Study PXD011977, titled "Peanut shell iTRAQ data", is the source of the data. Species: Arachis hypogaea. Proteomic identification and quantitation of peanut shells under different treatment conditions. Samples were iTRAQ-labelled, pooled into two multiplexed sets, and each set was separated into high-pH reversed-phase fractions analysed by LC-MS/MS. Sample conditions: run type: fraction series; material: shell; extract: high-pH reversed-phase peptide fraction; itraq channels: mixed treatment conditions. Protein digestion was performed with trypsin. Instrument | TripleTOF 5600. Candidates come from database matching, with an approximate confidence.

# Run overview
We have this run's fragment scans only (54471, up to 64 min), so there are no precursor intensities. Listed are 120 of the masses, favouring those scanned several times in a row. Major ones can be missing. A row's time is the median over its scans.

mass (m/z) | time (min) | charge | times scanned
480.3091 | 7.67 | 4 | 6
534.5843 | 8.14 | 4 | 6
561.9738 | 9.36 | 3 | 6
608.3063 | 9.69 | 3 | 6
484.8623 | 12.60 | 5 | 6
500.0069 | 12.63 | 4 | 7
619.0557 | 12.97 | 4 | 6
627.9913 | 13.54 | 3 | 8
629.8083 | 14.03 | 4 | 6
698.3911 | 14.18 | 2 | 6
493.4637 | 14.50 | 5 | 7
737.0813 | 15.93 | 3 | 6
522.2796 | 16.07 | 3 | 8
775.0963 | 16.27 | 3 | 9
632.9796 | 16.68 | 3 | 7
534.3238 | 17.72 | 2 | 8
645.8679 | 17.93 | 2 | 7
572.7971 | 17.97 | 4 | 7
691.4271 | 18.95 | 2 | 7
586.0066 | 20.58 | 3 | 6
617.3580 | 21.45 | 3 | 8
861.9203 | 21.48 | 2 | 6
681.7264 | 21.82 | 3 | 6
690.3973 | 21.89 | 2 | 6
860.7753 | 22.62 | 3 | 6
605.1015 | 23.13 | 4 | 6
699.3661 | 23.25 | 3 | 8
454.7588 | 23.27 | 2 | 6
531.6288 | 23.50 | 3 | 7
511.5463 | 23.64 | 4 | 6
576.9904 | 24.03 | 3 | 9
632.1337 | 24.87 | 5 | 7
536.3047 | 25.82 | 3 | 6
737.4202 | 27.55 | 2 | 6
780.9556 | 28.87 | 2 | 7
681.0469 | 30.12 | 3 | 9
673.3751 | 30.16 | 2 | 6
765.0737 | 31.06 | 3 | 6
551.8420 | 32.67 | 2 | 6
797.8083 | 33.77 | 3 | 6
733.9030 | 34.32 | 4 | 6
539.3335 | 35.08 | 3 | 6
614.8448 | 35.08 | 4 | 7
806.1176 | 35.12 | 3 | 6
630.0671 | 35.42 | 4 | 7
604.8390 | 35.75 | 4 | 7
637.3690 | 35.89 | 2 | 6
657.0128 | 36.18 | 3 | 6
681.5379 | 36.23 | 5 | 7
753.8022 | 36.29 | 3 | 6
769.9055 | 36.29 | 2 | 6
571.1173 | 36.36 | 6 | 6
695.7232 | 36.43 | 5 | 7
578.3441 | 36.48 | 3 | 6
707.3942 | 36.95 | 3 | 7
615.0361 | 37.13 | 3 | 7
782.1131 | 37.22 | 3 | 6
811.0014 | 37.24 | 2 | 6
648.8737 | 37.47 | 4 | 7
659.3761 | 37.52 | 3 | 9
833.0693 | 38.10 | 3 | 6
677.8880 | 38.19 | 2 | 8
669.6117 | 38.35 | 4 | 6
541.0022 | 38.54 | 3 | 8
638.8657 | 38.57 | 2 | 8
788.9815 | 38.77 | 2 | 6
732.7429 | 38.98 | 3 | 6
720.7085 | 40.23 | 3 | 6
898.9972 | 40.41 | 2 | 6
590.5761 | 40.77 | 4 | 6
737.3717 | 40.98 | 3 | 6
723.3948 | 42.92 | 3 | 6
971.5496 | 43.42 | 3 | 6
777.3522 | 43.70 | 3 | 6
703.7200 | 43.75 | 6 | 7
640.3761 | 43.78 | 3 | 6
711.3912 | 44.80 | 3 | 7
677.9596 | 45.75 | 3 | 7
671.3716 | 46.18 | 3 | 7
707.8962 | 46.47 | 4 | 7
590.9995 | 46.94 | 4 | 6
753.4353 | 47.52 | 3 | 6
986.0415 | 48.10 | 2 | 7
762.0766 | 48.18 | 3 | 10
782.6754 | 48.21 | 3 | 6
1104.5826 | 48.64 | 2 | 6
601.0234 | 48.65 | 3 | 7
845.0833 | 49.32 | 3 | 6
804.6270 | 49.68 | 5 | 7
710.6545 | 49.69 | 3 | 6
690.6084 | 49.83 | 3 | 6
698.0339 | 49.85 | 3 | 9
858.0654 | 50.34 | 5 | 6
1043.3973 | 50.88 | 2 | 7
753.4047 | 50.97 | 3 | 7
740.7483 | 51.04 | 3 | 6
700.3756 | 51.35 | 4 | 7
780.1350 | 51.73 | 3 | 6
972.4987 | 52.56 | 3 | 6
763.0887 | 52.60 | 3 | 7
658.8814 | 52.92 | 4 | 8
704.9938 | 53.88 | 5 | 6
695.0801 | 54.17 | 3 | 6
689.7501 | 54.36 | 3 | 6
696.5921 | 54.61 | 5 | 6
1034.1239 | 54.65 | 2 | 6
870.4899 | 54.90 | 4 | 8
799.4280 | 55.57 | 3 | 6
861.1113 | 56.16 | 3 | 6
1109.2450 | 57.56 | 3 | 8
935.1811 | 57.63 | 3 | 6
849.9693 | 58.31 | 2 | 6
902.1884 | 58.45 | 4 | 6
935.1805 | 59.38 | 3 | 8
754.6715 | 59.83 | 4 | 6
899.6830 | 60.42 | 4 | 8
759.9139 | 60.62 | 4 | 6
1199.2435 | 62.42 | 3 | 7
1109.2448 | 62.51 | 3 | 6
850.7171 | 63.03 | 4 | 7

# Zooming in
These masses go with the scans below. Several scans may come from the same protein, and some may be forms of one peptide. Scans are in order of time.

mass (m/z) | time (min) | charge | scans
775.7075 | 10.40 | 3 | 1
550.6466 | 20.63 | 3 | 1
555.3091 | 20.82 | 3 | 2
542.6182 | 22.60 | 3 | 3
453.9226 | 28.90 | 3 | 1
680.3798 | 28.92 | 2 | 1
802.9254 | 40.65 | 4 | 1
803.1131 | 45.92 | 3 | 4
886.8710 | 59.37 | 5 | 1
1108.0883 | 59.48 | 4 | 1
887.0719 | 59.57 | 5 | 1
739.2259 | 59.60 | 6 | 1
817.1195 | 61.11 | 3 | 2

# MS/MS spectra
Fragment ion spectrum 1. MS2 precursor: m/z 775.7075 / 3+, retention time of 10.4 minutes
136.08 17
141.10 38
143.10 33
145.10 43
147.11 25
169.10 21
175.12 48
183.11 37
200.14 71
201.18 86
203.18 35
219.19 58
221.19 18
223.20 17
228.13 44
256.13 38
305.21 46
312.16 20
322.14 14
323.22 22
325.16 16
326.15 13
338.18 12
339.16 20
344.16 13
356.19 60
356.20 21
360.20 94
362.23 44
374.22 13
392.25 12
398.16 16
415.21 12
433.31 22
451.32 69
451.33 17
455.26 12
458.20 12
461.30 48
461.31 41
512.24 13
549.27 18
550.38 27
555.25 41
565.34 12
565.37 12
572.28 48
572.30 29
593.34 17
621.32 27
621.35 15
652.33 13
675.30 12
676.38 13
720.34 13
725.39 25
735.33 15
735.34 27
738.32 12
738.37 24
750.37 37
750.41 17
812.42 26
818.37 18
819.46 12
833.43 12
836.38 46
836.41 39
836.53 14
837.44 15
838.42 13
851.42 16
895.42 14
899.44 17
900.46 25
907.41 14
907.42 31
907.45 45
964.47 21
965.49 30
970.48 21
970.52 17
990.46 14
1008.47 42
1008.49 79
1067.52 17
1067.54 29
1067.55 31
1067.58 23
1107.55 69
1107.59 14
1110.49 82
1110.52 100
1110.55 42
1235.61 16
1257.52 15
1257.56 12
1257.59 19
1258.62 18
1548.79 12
Peak identities: 451.32 is y1 +K[+304.2054] | 565.37 is y2 +N | 725.39 is y3 +C[+57.0215] | 812.42 is y4 +S | 899.44 is y5 +S | 970.48 is y6 +A | 1067.54 is y7 +P | 362.23 is b1 +[+304.2054]-G | 461.30 is b2 +V | 621.32 is b3 +C[+57.0215] | 750.37 is b4 +E | 851.42 is b5 +T | 1110.49 is b8 +GSD | 1257.56 is b9 +F | 433.31 is a2 | 593.34 is a3 | 305.21 is whole tag
Best candidate: [+304.2054]-GVC[+57.0215]ETGSDFPASSC[+57.0215]NK[+304.2054] with an M+1 precursor (99%)
Source protein: Subtilisin-like protease SBT1.4 (Ahy_B09g095895, A0A444XH30)

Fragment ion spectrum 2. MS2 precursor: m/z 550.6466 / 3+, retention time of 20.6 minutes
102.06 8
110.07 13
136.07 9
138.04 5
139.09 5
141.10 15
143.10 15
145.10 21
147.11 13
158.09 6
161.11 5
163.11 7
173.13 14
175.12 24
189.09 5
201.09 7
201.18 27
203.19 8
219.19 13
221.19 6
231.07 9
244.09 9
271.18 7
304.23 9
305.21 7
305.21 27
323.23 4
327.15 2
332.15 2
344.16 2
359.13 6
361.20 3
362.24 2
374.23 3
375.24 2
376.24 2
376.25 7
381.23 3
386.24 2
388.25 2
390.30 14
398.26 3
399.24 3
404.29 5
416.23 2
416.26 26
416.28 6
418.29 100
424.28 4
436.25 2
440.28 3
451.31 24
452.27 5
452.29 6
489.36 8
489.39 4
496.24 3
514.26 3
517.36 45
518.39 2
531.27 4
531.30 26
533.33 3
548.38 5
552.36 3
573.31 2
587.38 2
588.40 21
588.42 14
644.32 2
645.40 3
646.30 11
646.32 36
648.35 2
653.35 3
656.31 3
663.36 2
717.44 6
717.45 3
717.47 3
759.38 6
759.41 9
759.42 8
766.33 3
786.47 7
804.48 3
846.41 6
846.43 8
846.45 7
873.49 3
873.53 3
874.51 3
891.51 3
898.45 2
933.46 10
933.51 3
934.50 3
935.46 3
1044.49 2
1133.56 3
Peak identities: 175.12 is y1 +R | 416.26 is y3 +QI | 531.30 is y4 +D | 646.32 is y5 +D | 759.41 is y6 +I | 846.43 is y7 +S | 933.46 is y8 +S | 1133.56 is y10 +AE | 418.29 is b1 +[+304.2054]-L | 517.36 is b2 +V | 588.40 is b3 +A | 717.44 is b4 +E | 804.48 is b5 +S | 891.51 is b6 +S | 158.09 is y1-NH3 | 271.18 is y2-NH3 | 399.24 is y3-NH3 | 514.26 is y4-NH3 | 1044.49 is y9-H2O | 786.47 is b5-H2O | 873.49 is b6-H2O | 390.30 is a1 | 489.36 is a2 | 201.09 is internal AE | 244.09 is internal DQ | 102.06 is immonium E
Best candidate: [+304.2054]-LVAESSIDDQIR (90%)
Source protein: Importin N-terminal domain-containing protein (Ahy_A06g027687, A0A445CPG8)

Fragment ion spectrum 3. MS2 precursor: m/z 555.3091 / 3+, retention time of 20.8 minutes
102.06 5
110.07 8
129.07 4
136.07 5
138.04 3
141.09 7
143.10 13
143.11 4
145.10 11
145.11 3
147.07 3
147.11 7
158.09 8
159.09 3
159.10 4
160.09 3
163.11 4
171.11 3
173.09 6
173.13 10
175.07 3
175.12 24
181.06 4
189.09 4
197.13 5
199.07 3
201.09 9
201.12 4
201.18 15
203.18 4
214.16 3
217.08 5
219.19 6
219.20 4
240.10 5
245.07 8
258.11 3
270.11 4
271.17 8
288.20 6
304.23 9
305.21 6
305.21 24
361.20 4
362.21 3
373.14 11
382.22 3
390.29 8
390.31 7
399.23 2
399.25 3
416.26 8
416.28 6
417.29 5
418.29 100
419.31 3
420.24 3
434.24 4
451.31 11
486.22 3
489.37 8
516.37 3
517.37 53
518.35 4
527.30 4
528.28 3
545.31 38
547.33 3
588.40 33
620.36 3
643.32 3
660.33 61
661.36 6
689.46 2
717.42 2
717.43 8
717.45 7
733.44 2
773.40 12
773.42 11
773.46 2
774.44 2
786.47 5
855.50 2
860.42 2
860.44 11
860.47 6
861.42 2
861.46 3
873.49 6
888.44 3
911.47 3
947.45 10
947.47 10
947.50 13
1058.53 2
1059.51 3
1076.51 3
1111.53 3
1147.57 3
Peak identities: 175.12 is y1 +R | 288.20 is y2 +I | 416.26 is y3 +Q | 545.31 is y4 +E | 660.33 is y5 +D | 773.42 is y6 +I | 860.44 is y7 +S | 947.47 is y8 +S | 1076.51 is y9 +E | 1147.57 is y10 +A | 418.29 is b1 +[+304.2054]-L | 517.37 is b2 +V | 588.40 is b3 +A | 717.45 is b4 +E | 158.09 is y1-NH3 | 271.17 is y2-NH3 | 527.30 is y4-H2O | 528.28 is y4-NH3 | 1059.51 is y9-NH3 | 786.47 is b5-H2O | 873.49 is b6-H2O | 390.31 is a1 | 489.37 is a2 | 171.11 is internal VA | 173.09 is internal AE-CO | 199.07 is internal ES-H2O | 201.09 is internal AE | 217.08 is internal ES | 240.10 is internal EQ-H2O | 245.07 is internal DE | 258.11 is internal EQ | 486.22 is internal IDEQ | 102.06 is immonium E | 305.21 is whole tag
Best candidate: [+304.2054]-LVAESSIDEQIR (99%)
Source protein: a variant or close relative of Importin N-terminal domain-containing protein (Ahy_A06g027687, A0A445CPG8)

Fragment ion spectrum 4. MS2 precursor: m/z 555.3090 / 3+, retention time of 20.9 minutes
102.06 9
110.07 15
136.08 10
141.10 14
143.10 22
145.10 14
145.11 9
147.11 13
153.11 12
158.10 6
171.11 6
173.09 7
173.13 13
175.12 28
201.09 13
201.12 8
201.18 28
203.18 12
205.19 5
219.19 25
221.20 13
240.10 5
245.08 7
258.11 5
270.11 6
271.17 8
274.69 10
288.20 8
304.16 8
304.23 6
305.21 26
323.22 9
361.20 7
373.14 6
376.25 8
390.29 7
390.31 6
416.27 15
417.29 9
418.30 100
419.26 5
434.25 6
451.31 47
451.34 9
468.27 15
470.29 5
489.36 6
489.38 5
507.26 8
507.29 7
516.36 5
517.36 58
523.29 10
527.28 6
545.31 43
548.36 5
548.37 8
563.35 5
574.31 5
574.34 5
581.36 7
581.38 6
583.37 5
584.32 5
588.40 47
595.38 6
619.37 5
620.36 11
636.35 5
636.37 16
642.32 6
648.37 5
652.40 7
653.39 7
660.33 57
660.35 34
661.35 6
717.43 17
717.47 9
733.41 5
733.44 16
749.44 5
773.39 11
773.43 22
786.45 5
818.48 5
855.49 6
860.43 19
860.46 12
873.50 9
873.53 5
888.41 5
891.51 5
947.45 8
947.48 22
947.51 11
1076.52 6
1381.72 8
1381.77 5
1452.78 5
The same precursor as scan 3 and at about the same time. Recurring here: that scan's y2, y3, y4, y5, y6, y7, y8 and y9.
Peak identities: 175.12 is y1 +R | 288.20 is y2 +I | 416.27 is y3 +Q | 545.31 is y4 +E | 660.33 is y5 +D | 773.43 is y6 +I | 860.46 is y7 +S | 947.48 is y8 +S | 1076.52 is y9 +E | 418.30 is b1 +[+304.2054]-L | 517.36 is b2 +V | 588.40 is b3 +A | 891.51 is b6 +ESS | 158.10 is y1-NH3 | 271.17 is y2-NH3 | 527.28 is y4-H2O | 642.32 is y5-H2O | 873.50 is b6-H2O | 390.29 is a1 | 489.36 is a2 | 373.14 is internal DEQ | 102.06 is immonium E | 305.21 is whole tag
Best candidate: [+304.2054]-LVAESSIDEQIR (99%)
Source protein: a variant or close relative of Importin N-terminal domain-containing protein (Ahy_A06g027687, A0A445CPG8)

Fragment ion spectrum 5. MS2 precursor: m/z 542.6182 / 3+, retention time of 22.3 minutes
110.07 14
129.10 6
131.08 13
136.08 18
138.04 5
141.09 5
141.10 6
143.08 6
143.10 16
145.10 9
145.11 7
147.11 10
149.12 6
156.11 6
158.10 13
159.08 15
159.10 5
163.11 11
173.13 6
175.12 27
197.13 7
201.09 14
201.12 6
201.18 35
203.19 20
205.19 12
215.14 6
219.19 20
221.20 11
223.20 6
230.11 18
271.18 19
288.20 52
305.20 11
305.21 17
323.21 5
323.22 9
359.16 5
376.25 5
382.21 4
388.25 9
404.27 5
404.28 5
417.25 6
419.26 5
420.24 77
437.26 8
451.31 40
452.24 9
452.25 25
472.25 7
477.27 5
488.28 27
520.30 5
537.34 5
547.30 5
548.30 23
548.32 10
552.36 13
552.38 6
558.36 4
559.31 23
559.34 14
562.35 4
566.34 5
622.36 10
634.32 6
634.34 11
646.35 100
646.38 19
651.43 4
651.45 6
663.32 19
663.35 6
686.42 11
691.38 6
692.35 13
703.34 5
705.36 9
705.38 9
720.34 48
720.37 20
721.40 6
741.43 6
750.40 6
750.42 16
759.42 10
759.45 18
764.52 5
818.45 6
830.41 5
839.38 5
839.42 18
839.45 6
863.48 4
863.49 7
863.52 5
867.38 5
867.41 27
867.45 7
Peak identities: 175.12 is y1 +R | 288.20 is y2 +L | 417.25 is y3 +E | 488.28 is y4 +A | 559.31 is y5 +A | 646.35 is y6 +S | 759.45 is y7 +I | 420.24 is b1 +[+304.2054]-D | 548.30 is b2 +Q | 663.32 is b3 +N[+0.9840] | 720.34 is b4 +G | 867.41 is b5 +F | 158.10 is y1-NH3 | 271.18 is y2-NH3 | 741.43 is y7-H2O | 520.30 is a2 | 692.35 is a4 | 839.42 is a5 | 230.11 is internal SAA | 359.16 is internal SAAE
Best candidate: [+304.2054]-DQN[+0.9840]GFISAAELR (99%)
Source protein: Calmodulin (CAM, U5Y4L6)

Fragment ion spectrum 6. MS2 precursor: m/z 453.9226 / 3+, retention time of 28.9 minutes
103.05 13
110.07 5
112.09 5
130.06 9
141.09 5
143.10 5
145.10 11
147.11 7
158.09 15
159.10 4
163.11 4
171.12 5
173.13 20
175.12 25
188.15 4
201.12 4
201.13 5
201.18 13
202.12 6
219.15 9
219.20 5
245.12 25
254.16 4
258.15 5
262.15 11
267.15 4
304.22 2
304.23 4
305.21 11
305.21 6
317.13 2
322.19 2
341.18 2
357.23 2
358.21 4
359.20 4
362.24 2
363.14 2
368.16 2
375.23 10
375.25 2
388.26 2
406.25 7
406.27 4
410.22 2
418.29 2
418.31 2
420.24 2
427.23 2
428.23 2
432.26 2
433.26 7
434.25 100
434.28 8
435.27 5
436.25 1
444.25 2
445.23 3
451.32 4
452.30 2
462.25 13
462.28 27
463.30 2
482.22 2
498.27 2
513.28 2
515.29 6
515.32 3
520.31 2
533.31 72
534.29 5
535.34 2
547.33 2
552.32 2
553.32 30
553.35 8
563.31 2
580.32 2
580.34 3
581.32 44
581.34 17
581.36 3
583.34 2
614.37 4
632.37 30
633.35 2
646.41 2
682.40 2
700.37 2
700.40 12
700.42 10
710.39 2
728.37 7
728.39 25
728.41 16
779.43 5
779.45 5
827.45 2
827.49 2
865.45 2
Peak identities: 175.12 is y1 +R | 262.15 is y2 +S | 375.23 is y3 +I | 533.31 is y5 +AS | 267.15 is y5^2 | 632.37 is y6 +V | 779.43 is y7 +F | 434.25 is b1 +[+304.2054]-E | 581.32 is b2 +F | 728.39 is b3 +F | 827.45 is b4 +V | 158.09 is y1-NH3 | 245.12 is y2-NH3 | 357.23 is y3-H2O | 358.21 is y3-NH3 | 444.25 is y4-H2O | 445.23 is y4-NH3 | 515.29 is y5-H2O | 258.15 is y5-H2O^2 | 614.37 is y6-H2O | 563.31 is b2-H2O | 710.39 is b3-H2O | 406.25 is a1 | 553.32 is a2 | 700.40 is a3 | 112.09 is immonium R-NH3 | 305.21 is whole tag | 159.10 is y1-NH3 iso1
Best candidate: [+304.2054]-EFFVASISR (99%)
Source protein: Importin N-terminal domain-containing protein (Ahy_A06g027687, A0A445CPG8)

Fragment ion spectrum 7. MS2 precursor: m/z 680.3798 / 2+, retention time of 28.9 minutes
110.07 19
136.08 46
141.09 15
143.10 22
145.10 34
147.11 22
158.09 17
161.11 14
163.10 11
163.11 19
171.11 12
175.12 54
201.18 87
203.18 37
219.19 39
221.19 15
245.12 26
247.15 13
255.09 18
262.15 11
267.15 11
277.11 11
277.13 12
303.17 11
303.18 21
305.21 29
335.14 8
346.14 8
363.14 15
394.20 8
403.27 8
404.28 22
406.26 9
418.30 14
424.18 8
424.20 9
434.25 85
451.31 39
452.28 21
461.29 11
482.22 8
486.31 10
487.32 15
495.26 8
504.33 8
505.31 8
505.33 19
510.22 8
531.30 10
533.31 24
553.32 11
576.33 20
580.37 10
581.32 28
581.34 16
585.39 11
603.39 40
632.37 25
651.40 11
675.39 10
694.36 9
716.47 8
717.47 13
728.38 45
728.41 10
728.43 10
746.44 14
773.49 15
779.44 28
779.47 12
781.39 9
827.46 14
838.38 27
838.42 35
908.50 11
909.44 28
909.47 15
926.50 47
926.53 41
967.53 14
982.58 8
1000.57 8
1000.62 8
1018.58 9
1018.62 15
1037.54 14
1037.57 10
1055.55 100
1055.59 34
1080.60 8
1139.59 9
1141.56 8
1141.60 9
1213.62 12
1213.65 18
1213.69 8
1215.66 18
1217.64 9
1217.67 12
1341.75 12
The same neutral mass as scan 6, at another charge and at about the same time. The peaks in common include scan 6's b2, b3, b4, y1, y2, y5, y6 and y7.
Peak identities: 175.12 is y1 +R | 262.15 is y2 +S | 533.31 is y5 +ASI | 632.37 is y6 +V | 779.44 is y7 +F | 926.50 is y8 +F | 434.25 is b1 +[+304.2054]-E | 581.32 is b2 +F | 728.38 is b3 +F | 827.46 is b4 +V | 158.09 is y1-NH3 | 245.12 is y2-NH3 | 908.50 is y8-H2O | 909.47 is y8-NH3 | 967.53 is b6-H2O | 1080.60 is b7-H2O | 406.26 is a1 | 553.32 is a2 | 305.21 is whole tag
Best candidate: [+304.2054]-EFFVASISR (99%)
Source protein: Importin N-terminal domain-containing protein (Ahy_A06g027687, A0A445CPG8)

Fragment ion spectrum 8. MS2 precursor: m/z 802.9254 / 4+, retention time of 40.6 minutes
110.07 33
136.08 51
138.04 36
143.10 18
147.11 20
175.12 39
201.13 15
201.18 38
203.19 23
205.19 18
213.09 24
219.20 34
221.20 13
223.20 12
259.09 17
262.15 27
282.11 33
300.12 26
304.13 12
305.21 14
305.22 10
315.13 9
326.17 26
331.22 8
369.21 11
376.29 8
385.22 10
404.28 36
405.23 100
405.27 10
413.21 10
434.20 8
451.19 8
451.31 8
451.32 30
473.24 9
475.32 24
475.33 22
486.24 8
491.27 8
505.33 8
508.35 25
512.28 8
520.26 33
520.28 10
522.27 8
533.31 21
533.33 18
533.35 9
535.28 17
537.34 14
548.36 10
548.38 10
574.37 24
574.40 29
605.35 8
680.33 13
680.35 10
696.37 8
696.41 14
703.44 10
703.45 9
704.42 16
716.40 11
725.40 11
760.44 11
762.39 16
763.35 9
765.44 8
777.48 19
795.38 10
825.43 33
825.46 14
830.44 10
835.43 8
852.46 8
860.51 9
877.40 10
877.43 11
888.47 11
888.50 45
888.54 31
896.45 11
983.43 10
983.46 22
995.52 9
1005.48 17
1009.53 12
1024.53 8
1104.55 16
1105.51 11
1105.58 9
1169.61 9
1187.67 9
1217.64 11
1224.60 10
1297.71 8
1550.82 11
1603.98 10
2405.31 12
Peak identities: 1550.82 is y13 | 404.28 is b1 +[+304.2054]-V | 760.44 is b4 +INE | 376.29 is a1 | 136.08 is immonium Y
Best candidate: [+304.2054]-VINETVDPTN[+0.9840]QAALLQLC[+57.0215]NSYNLTIV (10%) / [+304.2054]-VINETVDPTNQAALLQLC[+57.0215]NSYNLTIV with an M+1 precursor (10%) / [+304.2054]-VIN[+0.9840]ETVDPTNQAALLQLC[+57.0215]NSYNLTIV (5%) / [+304.2054]-VINETVDPTNQAALLQLC[+57.0215]NSYN[+0.9840]LTIV (5%) / none of these (70%)
Either deamidation, or the instrument picked a heavier isotope.
Source protein: Importin N-terminal domain-containing protein (Ahy_A06g027687, A0A445CPG8), if the peptide is right

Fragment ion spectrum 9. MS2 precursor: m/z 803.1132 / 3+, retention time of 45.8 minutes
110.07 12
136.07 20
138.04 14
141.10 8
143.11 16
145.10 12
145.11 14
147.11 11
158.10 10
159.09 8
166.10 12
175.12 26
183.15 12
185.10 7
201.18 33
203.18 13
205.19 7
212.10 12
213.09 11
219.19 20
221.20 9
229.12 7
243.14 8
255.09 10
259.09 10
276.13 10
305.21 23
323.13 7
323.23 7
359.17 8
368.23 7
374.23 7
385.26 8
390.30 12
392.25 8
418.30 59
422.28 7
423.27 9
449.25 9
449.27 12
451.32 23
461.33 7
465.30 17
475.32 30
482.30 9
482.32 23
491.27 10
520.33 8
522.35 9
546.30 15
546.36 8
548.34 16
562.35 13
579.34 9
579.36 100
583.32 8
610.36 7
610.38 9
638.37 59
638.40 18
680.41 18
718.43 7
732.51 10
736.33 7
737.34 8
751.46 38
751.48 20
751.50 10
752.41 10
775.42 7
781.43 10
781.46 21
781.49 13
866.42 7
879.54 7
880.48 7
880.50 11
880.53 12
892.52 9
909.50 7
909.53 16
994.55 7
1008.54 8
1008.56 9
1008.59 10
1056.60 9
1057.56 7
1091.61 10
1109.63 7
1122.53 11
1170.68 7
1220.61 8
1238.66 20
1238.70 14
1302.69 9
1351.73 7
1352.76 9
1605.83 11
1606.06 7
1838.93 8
Peak identities: 175.12 is y1 +R | 385.26 is y3 +PL | 579.36 is y5 +PP | 680.41 is y6 +T | 781.46 is y7 +T | 909.50 is y8 +Q | 1056.60 is y9 +F | 418.30 is b1 +[+304.2054]-I | 475.32 is b2 +G | 638.37 is b3 +Y | 751.46 is b4 +I | 880.50 is b5 +E | 1008.56 is b6 +Q | 1109.63 is b7 +T | 1238.66 is b8 +E | 1351.73 is b9 +I | 158.10 is y1-NH3 | 368.23 is y3-NH3 | 562.35 is y5-NH3 | 1091.61 is b7-H2O | 390.30 is a1 | 610.38 is a3 | 136.07 is immonium Y | 305.21 is whole tag
Best candidate: [+304.2054]-IGYIEQTEIFQTTPPPLR (99%)
Source protein: Nop domain-containing protein (Ahy_B08g089716, A0A444XYP2)

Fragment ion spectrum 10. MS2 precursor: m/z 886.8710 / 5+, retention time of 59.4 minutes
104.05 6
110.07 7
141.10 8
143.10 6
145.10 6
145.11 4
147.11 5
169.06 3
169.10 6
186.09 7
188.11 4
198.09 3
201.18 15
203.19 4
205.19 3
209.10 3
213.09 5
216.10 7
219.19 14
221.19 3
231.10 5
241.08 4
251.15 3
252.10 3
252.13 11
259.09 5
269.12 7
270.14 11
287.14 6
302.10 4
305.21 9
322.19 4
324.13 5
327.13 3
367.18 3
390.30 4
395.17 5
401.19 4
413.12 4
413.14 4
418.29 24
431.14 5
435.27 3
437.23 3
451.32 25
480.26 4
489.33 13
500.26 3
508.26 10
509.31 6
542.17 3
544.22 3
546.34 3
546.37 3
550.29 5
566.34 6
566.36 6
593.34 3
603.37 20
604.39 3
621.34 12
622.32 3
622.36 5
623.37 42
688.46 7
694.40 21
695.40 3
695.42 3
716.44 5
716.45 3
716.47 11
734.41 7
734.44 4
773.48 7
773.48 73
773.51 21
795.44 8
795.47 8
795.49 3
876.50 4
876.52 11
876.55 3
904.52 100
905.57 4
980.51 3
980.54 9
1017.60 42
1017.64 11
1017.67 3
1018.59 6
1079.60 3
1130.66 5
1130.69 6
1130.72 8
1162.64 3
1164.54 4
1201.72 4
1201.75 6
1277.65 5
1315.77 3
Peak identities: 451.32 is y1 +K[+304.2054] | 566.34 is y2 +D | 623.37 is y3 +G | 694.40 is y4 +A | 795.44 is y5 +T | 980.54 is y7 +GQ | 1079.60 is y8 +V | 418.29 is b1 +[+304.2054]-L | 489.33 is b2 +A | 603.37 is b4 +GG | 716.47 is b5 +L | 773.48 is b6 +G | 904.52 is b7 +M | 1017.60 is b8 +I | 1130.69 is b9 +L | 1201.72 is b10 +A | 1315.77 is b11 +N | 390.30 is a1 | 876.52 is a7 | 169.10 is internal PA | 186.09 is internal AN | 198.09 is internal NT-H2O | 209.10 is internal AH | 213.09 is internal TE-H2O | 216.10 is internal NT | 231.10 is internal TE | 241.08 is internal EE-H2O | 251.15 is internal HL | 252.13 is internal PAT-H2O | 259.09 is internal EE | 269.12 is internal ANT-H2O | 270.14 is internal PAT | 287.14 is internal ANT | 302.10 is internal EN[+0.9840]G | 324.13 is internal DAH | 395.17 is internal ADAH | 401.19 is internal PATM | 431.14 is internal EEN[+0.9840]G | 435.27 is internal AHLL | 104.05 is immonium M | 110.07 is immonium H
Best candidate: [+304.2054]-LAGGLGMILANTEEN[+0.9840]GEELLADAHLLPATMVGQTAGDK[+304.2054] (35%) / [+304.2054]-LAGGLGMILANTEENGEELLADAHLLPATMVGQTAGDK[+304.2054] with an M+1 precursor (30%) / [+304.2054]-LAGGLGMILANTEENGEELLADAHLIPATMVGQTAGDK[+304.2054] with an M+1 precursor (30%)
Source protein: Subtilisin-like protease SBT1.4 (Ahy_B09g095895, A0A444XH30)

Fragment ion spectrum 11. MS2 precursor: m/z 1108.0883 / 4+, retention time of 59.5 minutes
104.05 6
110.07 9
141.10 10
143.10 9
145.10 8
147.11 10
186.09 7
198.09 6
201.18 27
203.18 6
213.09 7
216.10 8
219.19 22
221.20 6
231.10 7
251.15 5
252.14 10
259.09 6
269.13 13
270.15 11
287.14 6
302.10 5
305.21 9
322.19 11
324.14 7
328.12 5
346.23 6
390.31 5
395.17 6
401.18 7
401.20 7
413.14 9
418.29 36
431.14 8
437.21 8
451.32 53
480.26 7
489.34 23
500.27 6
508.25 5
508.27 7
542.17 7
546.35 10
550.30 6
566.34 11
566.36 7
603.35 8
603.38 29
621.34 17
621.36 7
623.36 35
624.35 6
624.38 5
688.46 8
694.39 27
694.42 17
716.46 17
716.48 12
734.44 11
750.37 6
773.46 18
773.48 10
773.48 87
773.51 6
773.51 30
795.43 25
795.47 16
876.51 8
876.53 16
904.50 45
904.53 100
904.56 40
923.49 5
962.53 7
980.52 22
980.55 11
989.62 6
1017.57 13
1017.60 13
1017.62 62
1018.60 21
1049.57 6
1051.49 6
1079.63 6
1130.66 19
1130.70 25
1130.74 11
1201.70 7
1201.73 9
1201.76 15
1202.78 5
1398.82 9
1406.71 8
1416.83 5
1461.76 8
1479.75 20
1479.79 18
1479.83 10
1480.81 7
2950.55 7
Peak identities: 451.32 is y1 +K[+304.2054] | 566.34 is y2 +D | 623.36 is y3 +G | 694.39 is y4 +A | 923.49 is y6 +QT | 980.52 is y7 +G | 1479.79 is y12 | 418.29 is b1 +[+304.2054]-L | 489.34 is b2 +A | 546.35 is b3 +G | 603.38 is b4 +G | 716.46 is b5 +L | 773.48 is b6 +G | 904.53 is b7 +M | 1017.60 is b8 +I | 1130.70 is b9 +L | 1201.73 is b10 +A | 1416.83 is b12 +NT | 2950.55 is b26 | 962.53 is y7-H2O | 1461.76 is y12-H2O | 1398.82 is b12-H2O | 390.31 is a1 | 688.46 is a5 | 186.09 is internal AN | 252.14 is internal PAT-H2O | 259.09 is internal EE | 270.15 is internal PAT | 287.14 is internal ANT | 322.19 is internal AHL | 437.21 is internal DAHL | 104.05 is immonium M | 110.07 is immonium H
Best candidate: [+304.2054]-LAGGLGMILANTEENGEELLADAHLLPATMVGQTAGDK[+304.2054] (45%) / [+304.2054]-LAGGLGMILANTEENGEELLADAHLIPATMVGQTAGDK[+304.2054] (45%)
The sequence fits with Ile and with Leu.
Source protein: Subtilisin-like protease SBT1.4 (Ahy_B09g095895, A0A444XH30)

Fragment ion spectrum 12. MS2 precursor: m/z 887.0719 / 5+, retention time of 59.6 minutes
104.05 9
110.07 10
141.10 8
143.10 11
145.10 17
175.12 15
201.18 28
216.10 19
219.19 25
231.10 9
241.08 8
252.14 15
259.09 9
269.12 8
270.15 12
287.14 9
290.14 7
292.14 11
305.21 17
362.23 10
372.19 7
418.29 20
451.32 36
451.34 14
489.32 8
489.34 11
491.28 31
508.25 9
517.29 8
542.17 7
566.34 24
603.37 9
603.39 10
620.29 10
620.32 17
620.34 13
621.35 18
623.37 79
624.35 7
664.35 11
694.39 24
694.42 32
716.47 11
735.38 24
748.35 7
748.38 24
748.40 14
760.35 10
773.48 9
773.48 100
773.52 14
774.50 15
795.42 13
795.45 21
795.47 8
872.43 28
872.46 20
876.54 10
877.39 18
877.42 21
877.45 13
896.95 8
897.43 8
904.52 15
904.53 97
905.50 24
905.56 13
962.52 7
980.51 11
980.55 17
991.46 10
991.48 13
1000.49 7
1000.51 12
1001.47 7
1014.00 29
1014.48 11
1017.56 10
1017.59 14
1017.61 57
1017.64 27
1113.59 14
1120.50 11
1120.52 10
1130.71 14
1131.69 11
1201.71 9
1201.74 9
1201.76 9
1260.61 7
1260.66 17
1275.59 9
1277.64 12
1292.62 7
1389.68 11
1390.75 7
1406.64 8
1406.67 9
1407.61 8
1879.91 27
Peak identities: 451.32 is y1 +K[+304.2054] | 566.34 is y2 +D | 623.37 is y3 +G | 694.39 is y4 +A | 795.45 is y5 +T | 980.55 is y7 +GQ | 418.29 is b1 +[+304.2054]-L | 489.34 is b2 +A | 603.37 is b4 +GG | 716.47 is b5 +L | 773.48 is b6 +G | 904.52 is b7 +M | 1017.61 is b8 +I | 1201.74 is b10 +LA | 905.50 is y6-H2O | 962.52 is y7-H2O | 104.05 is immonium M | 110.07 is immonium H | 305.21 is whole tag
Best candidate: [+304.2054]-LAGGLGMILANTEEN[+0.9840]GEELLADAHLLPATMVGQTAGDK[+304.2054] with an M+1 precursor (30%) / [+304.2054]-LAGGLGMILANTEENGEELLADAHLLPATMVGQTAGDK[+304.2054] with an M+2 precursor (25%) / [+304.2054]-LAGGLGMILANTEENGEELLADAHLIPATMVGQTAGDK[+304.2054] with an M+2 precursor (25%) / [+304.2054]-LAGGLGMILAN[+0.9840]TEENGEELLADAHLLPATMVGQTAGDK[+304.2054] with an M+1 precursor (5%)
Source protein: Subtilisin-like protease SBT1.4 (Ahy_B09g095895, A0A444XH30)

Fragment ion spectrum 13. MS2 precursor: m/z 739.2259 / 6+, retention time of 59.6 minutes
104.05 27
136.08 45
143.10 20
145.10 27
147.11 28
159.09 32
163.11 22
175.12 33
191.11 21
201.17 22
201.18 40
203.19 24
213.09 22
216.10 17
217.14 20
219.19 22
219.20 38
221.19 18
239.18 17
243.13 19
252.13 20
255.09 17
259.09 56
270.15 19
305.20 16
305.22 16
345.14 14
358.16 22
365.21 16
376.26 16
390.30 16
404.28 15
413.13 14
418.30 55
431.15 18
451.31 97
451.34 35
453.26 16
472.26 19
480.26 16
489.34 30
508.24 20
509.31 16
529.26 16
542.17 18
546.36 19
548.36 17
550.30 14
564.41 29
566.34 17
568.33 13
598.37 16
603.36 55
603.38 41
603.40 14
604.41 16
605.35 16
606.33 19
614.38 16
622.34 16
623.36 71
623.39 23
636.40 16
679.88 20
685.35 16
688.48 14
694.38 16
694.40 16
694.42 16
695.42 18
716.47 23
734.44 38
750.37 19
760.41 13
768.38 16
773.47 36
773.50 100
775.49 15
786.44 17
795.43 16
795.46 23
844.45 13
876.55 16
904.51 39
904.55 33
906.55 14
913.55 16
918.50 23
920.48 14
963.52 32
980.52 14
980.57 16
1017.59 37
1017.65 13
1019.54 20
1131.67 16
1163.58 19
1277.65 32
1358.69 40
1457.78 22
Peak identities: 451.31 is y1 +K[+304.2054] | 566.34 is y2 +D | 623.36 is y3 +G | 694.40 is y4 +A | 795.46 is y5 +T | 980.52 is y7 +GQ | 418.30 is b1 +[+304.2054]-L | 489.34 is b2 +A | 546.36 is b3 +G | 603.38 is b4 +G | 716.47 is b5 +L | 773.50 is b6 +G | 904.51 is b7 +M | 1017.59 is b8 +I | 605.35 is y3-H2O | 844.45 is y14-H2O^2 | 390.30 is a1 | 252.13 is internal PAT-H2O | 270.15 is internal PAT | 104.05 is immonium M
Best candidate: [+304.2054]-LAGGLGMILANTEEN[+0.9840]GEELLADAHLLPATMVGQTAGDK[+304.2054] (40%) / [+304.2054]-LAGGLGMILANTEENGEELLADAHLLPATMVGQTAGDK[+304.2054] with an M+1 precursor (20%) / [+304.2054]-LAGGLGMILANTEENGEELLADAHLIPATMVGQTAGDK[+304.2054] with an M+1 precursor (20%) / [+304.2054]-LAGGLGMILAN[+0.9840]TEENGEELLADAHLLPATMVGQTAGDK[+304.2054] (10%)
Source protein: Subtilisin-like protease SBT1.4 (Ahy_B09g095895, A0A444XH30)

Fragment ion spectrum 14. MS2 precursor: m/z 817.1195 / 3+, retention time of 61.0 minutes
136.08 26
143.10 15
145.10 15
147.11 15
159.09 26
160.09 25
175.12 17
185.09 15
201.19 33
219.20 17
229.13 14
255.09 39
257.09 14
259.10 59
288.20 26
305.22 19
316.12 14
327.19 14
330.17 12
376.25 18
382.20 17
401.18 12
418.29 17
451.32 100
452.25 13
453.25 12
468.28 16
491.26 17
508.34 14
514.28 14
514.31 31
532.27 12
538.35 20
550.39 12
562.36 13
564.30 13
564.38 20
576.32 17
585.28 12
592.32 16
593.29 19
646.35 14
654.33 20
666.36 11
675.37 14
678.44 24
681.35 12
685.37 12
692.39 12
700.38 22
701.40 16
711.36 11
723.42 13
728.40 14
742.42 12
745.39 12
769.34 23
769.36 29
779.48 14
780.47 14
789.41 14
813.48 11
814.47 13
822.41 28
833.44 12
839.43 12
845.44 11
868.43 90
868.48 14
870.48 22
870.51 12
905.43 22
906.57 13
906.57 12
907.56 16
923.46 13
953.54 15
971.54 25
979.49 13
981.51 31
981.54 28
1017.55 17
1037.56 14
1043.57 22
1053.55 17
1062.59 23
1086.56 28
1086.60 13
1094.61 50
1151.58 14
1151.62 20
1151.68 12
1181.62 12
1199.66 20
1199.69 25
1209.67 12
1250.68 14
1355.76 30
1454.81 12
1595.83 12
Peak identities: 175.12 is y1 +R | 288.20 is y2 +L | 700.38 is y5 +WPE | 813.48 is y6 +I | 870.48 is y7 +G | 971.54 is y8 +T | 1086.56 is y9 +D | 1199.66 is y10 +L | 1355.76 is y12 +GV | 468.28 is b1 +[+304.2054]-Y | 654.33 is b3 +AD | 769.36 is b4 +D | 868.43 is b5 +V | 981.51 is b6 +I | 1094.61 is b7 +I | 1151.62 is b8 +G | 1250.68 is b9 +V | 1181.62 is y10-H2O | 330.17 is internal LDT | 136.08 is immonium Y
Best candidate: [+304.2054]-YADDVIIGVLDTGIWPELR (99%)
Source protein: Subtilisin-like protease SBT1.4 (Ahy_B09g095895, A0A444XH30)

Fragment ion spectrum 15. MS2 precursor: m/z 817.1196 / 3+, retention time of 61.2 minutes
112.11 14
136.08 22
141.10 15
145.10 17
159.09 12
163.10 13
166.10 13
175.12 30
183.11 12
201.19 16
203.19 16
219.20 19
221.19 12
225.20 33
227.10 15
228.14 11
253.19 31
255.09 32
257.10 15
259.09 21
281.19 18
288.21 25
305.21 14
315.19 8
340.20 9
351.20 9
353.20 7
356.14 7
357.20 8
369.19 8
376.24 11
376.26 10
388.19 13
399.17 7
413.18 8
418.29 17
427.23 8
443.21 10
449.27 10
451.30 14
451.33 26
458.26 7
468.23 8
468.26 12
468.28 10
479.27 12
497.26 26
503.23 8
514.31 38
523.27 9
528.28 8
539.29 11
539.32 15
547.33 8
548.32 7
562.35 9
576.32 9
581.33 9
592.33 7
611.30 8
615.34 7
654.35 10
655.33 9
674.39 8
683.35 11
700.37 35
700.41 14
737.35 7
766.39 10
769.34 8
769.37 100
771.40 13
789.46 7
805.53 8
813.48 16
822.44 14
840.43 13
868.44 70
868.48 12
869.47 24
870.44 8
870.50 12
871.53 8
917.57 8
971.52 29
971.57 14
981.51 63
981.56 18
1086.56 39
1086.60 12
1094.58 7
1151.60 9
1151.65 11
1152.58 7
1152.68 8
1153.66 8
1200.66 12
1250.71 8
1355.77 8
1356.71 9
Same precursor as scan 14 and at about the same time. Shared peaks include scan 14's b6, y1, y2, y5, y6, y8, y9 and y12.
Peak identities: 175.12 is y1 +R | 288.21 is y2 +L | 514.31 is y4 +PE | 700.37 is y5 +W | 813.48 is y6 +I | 870.50 is y7 +G | 971.52 is y8 +T | 1086.56 is y9 +D | 1355.77 is y12 +GVL | 468.28 is b1 +[+304.2054]-Y | 539.32 is b2 +A | 654.35 is b3 +D | 769.37 is b4 +D | 868.44 is b5 +V | 981.51 is b6 +I | 1151.65 is b8 +IG | 1250.71 is b9 +V | 683.35 is y5-NH3 | 427.23 is y7-NH3^2 | 357.20 is internal GIW | 136.08 is immonium Y | 159.09 is immonium W
Best candidate: [+304.2054]-YADDVIIGVLDTGIWPELR (99%)
Source protein: Subtilisin-like protease SBT1.4 (Ahy_B09g095895, A0A444XH30)

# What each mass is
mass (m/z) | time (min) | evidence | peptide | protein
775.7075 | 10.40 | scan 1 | [+304.2054]-GVC[+57.0215]ETGSDFPASSC[+57.0215]NK[+304.2054] with an M+1 precursor | Subtilisin-like protease SBT1.4 (A0A444XH30)
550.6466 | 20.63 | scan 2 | [+304.2054]-LVAESSIDDQIR | Importin N-terminal domain-containing protein (A0A445CPG8)
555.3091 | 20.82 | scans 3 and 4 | [+304.2054]-LVAESSIDEQIR | a variant or close relative of Importin N-terminal domain-containing protein (A0A445CPG8)
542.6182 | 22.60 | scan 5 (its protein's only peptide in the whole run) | [+304.2054]-DQN[+0.9840]GFISAAELR | CAM (rests on one peptide)
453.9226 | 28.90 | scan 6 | [+304.2054]-EFFVASISR | Importin N-terminal domain-containing protein (A0A445CPG8)
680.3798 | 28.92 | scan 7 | [+304.2054]-EFFVASISR | Importin N-terminal domain-containing protein (A0A445CPG8)
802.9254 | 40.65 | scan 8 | [+304.2054]-VINETVDPTN[+0.9840]QAALLQLC[+57.0215]NSYNLTIV (only a guess) | Importin N-terminal domain-containing protein (A0A445CPG8), if the peptide is right
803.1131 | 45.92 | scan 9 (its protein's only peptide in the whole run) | [+304.2054]-IGYIEQTEIFQTTPPPLR | Nop domain-containing protein (A0A444XYP2) (rests on one peptide)
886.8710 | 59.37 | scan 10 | [+304.2054]-LAGGLGMILANTEEN[+0.9840]GEELLADAHLLPATMVGQTAGDK[+304.2054] (I or L uncertain) | Subtilisin-like protease SBT1.4 (A0A444XH30)
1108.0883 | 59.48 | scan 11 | [+304.2054]-LAGGLGMILANTEENGEELLADAHLLPATMVGQTAGDK[+304.2054] (I or L uncertain) | Subtilisin-like protease SBT1.4 (A0A444XH30)
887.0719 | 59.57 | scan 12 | [+304.2054]-LAGGLGMILANTEEN[+0.9840]GEELLADAHLLPATMVGQTAGDK[+304.2054] with an M+1 precursor (I or L uncertain) | Subtilisin-like protease SBT1.4 (A0A444XH30)
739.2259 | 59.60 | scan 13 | [+304.2054]-LAGGLGMILANTEEN[+0.9840]GEELLADAHLLPATMVGQTAGDK[+304.2054] (I or L uncertain) | Subtilisin-like protease SBT1.4 (A0A444XH30)
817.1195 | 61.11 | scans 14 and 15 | [+304.2054]-YADDVIIGVLDTGIWPELR | Subtilisin-like protease SBT1.4 (A0A444XH30)

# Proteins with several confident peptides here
- Scans 1, 10, 11, 12, 13, 14 and 15: 3 peptides of Subtilisin-like protease SBT1.4 (Ahy_B09g095895, A0A444XH30). These scans cover residues 139-157, 173-188 and 428-465 of its 783 residues.
- Scans 2, 3, 4, 6 and 7: 3 peptides of Importin N-terminal domain-containing protein (Ahy_A06g027687, A0A445CPG8) or of its close relatives. Scan 8 may belong here too.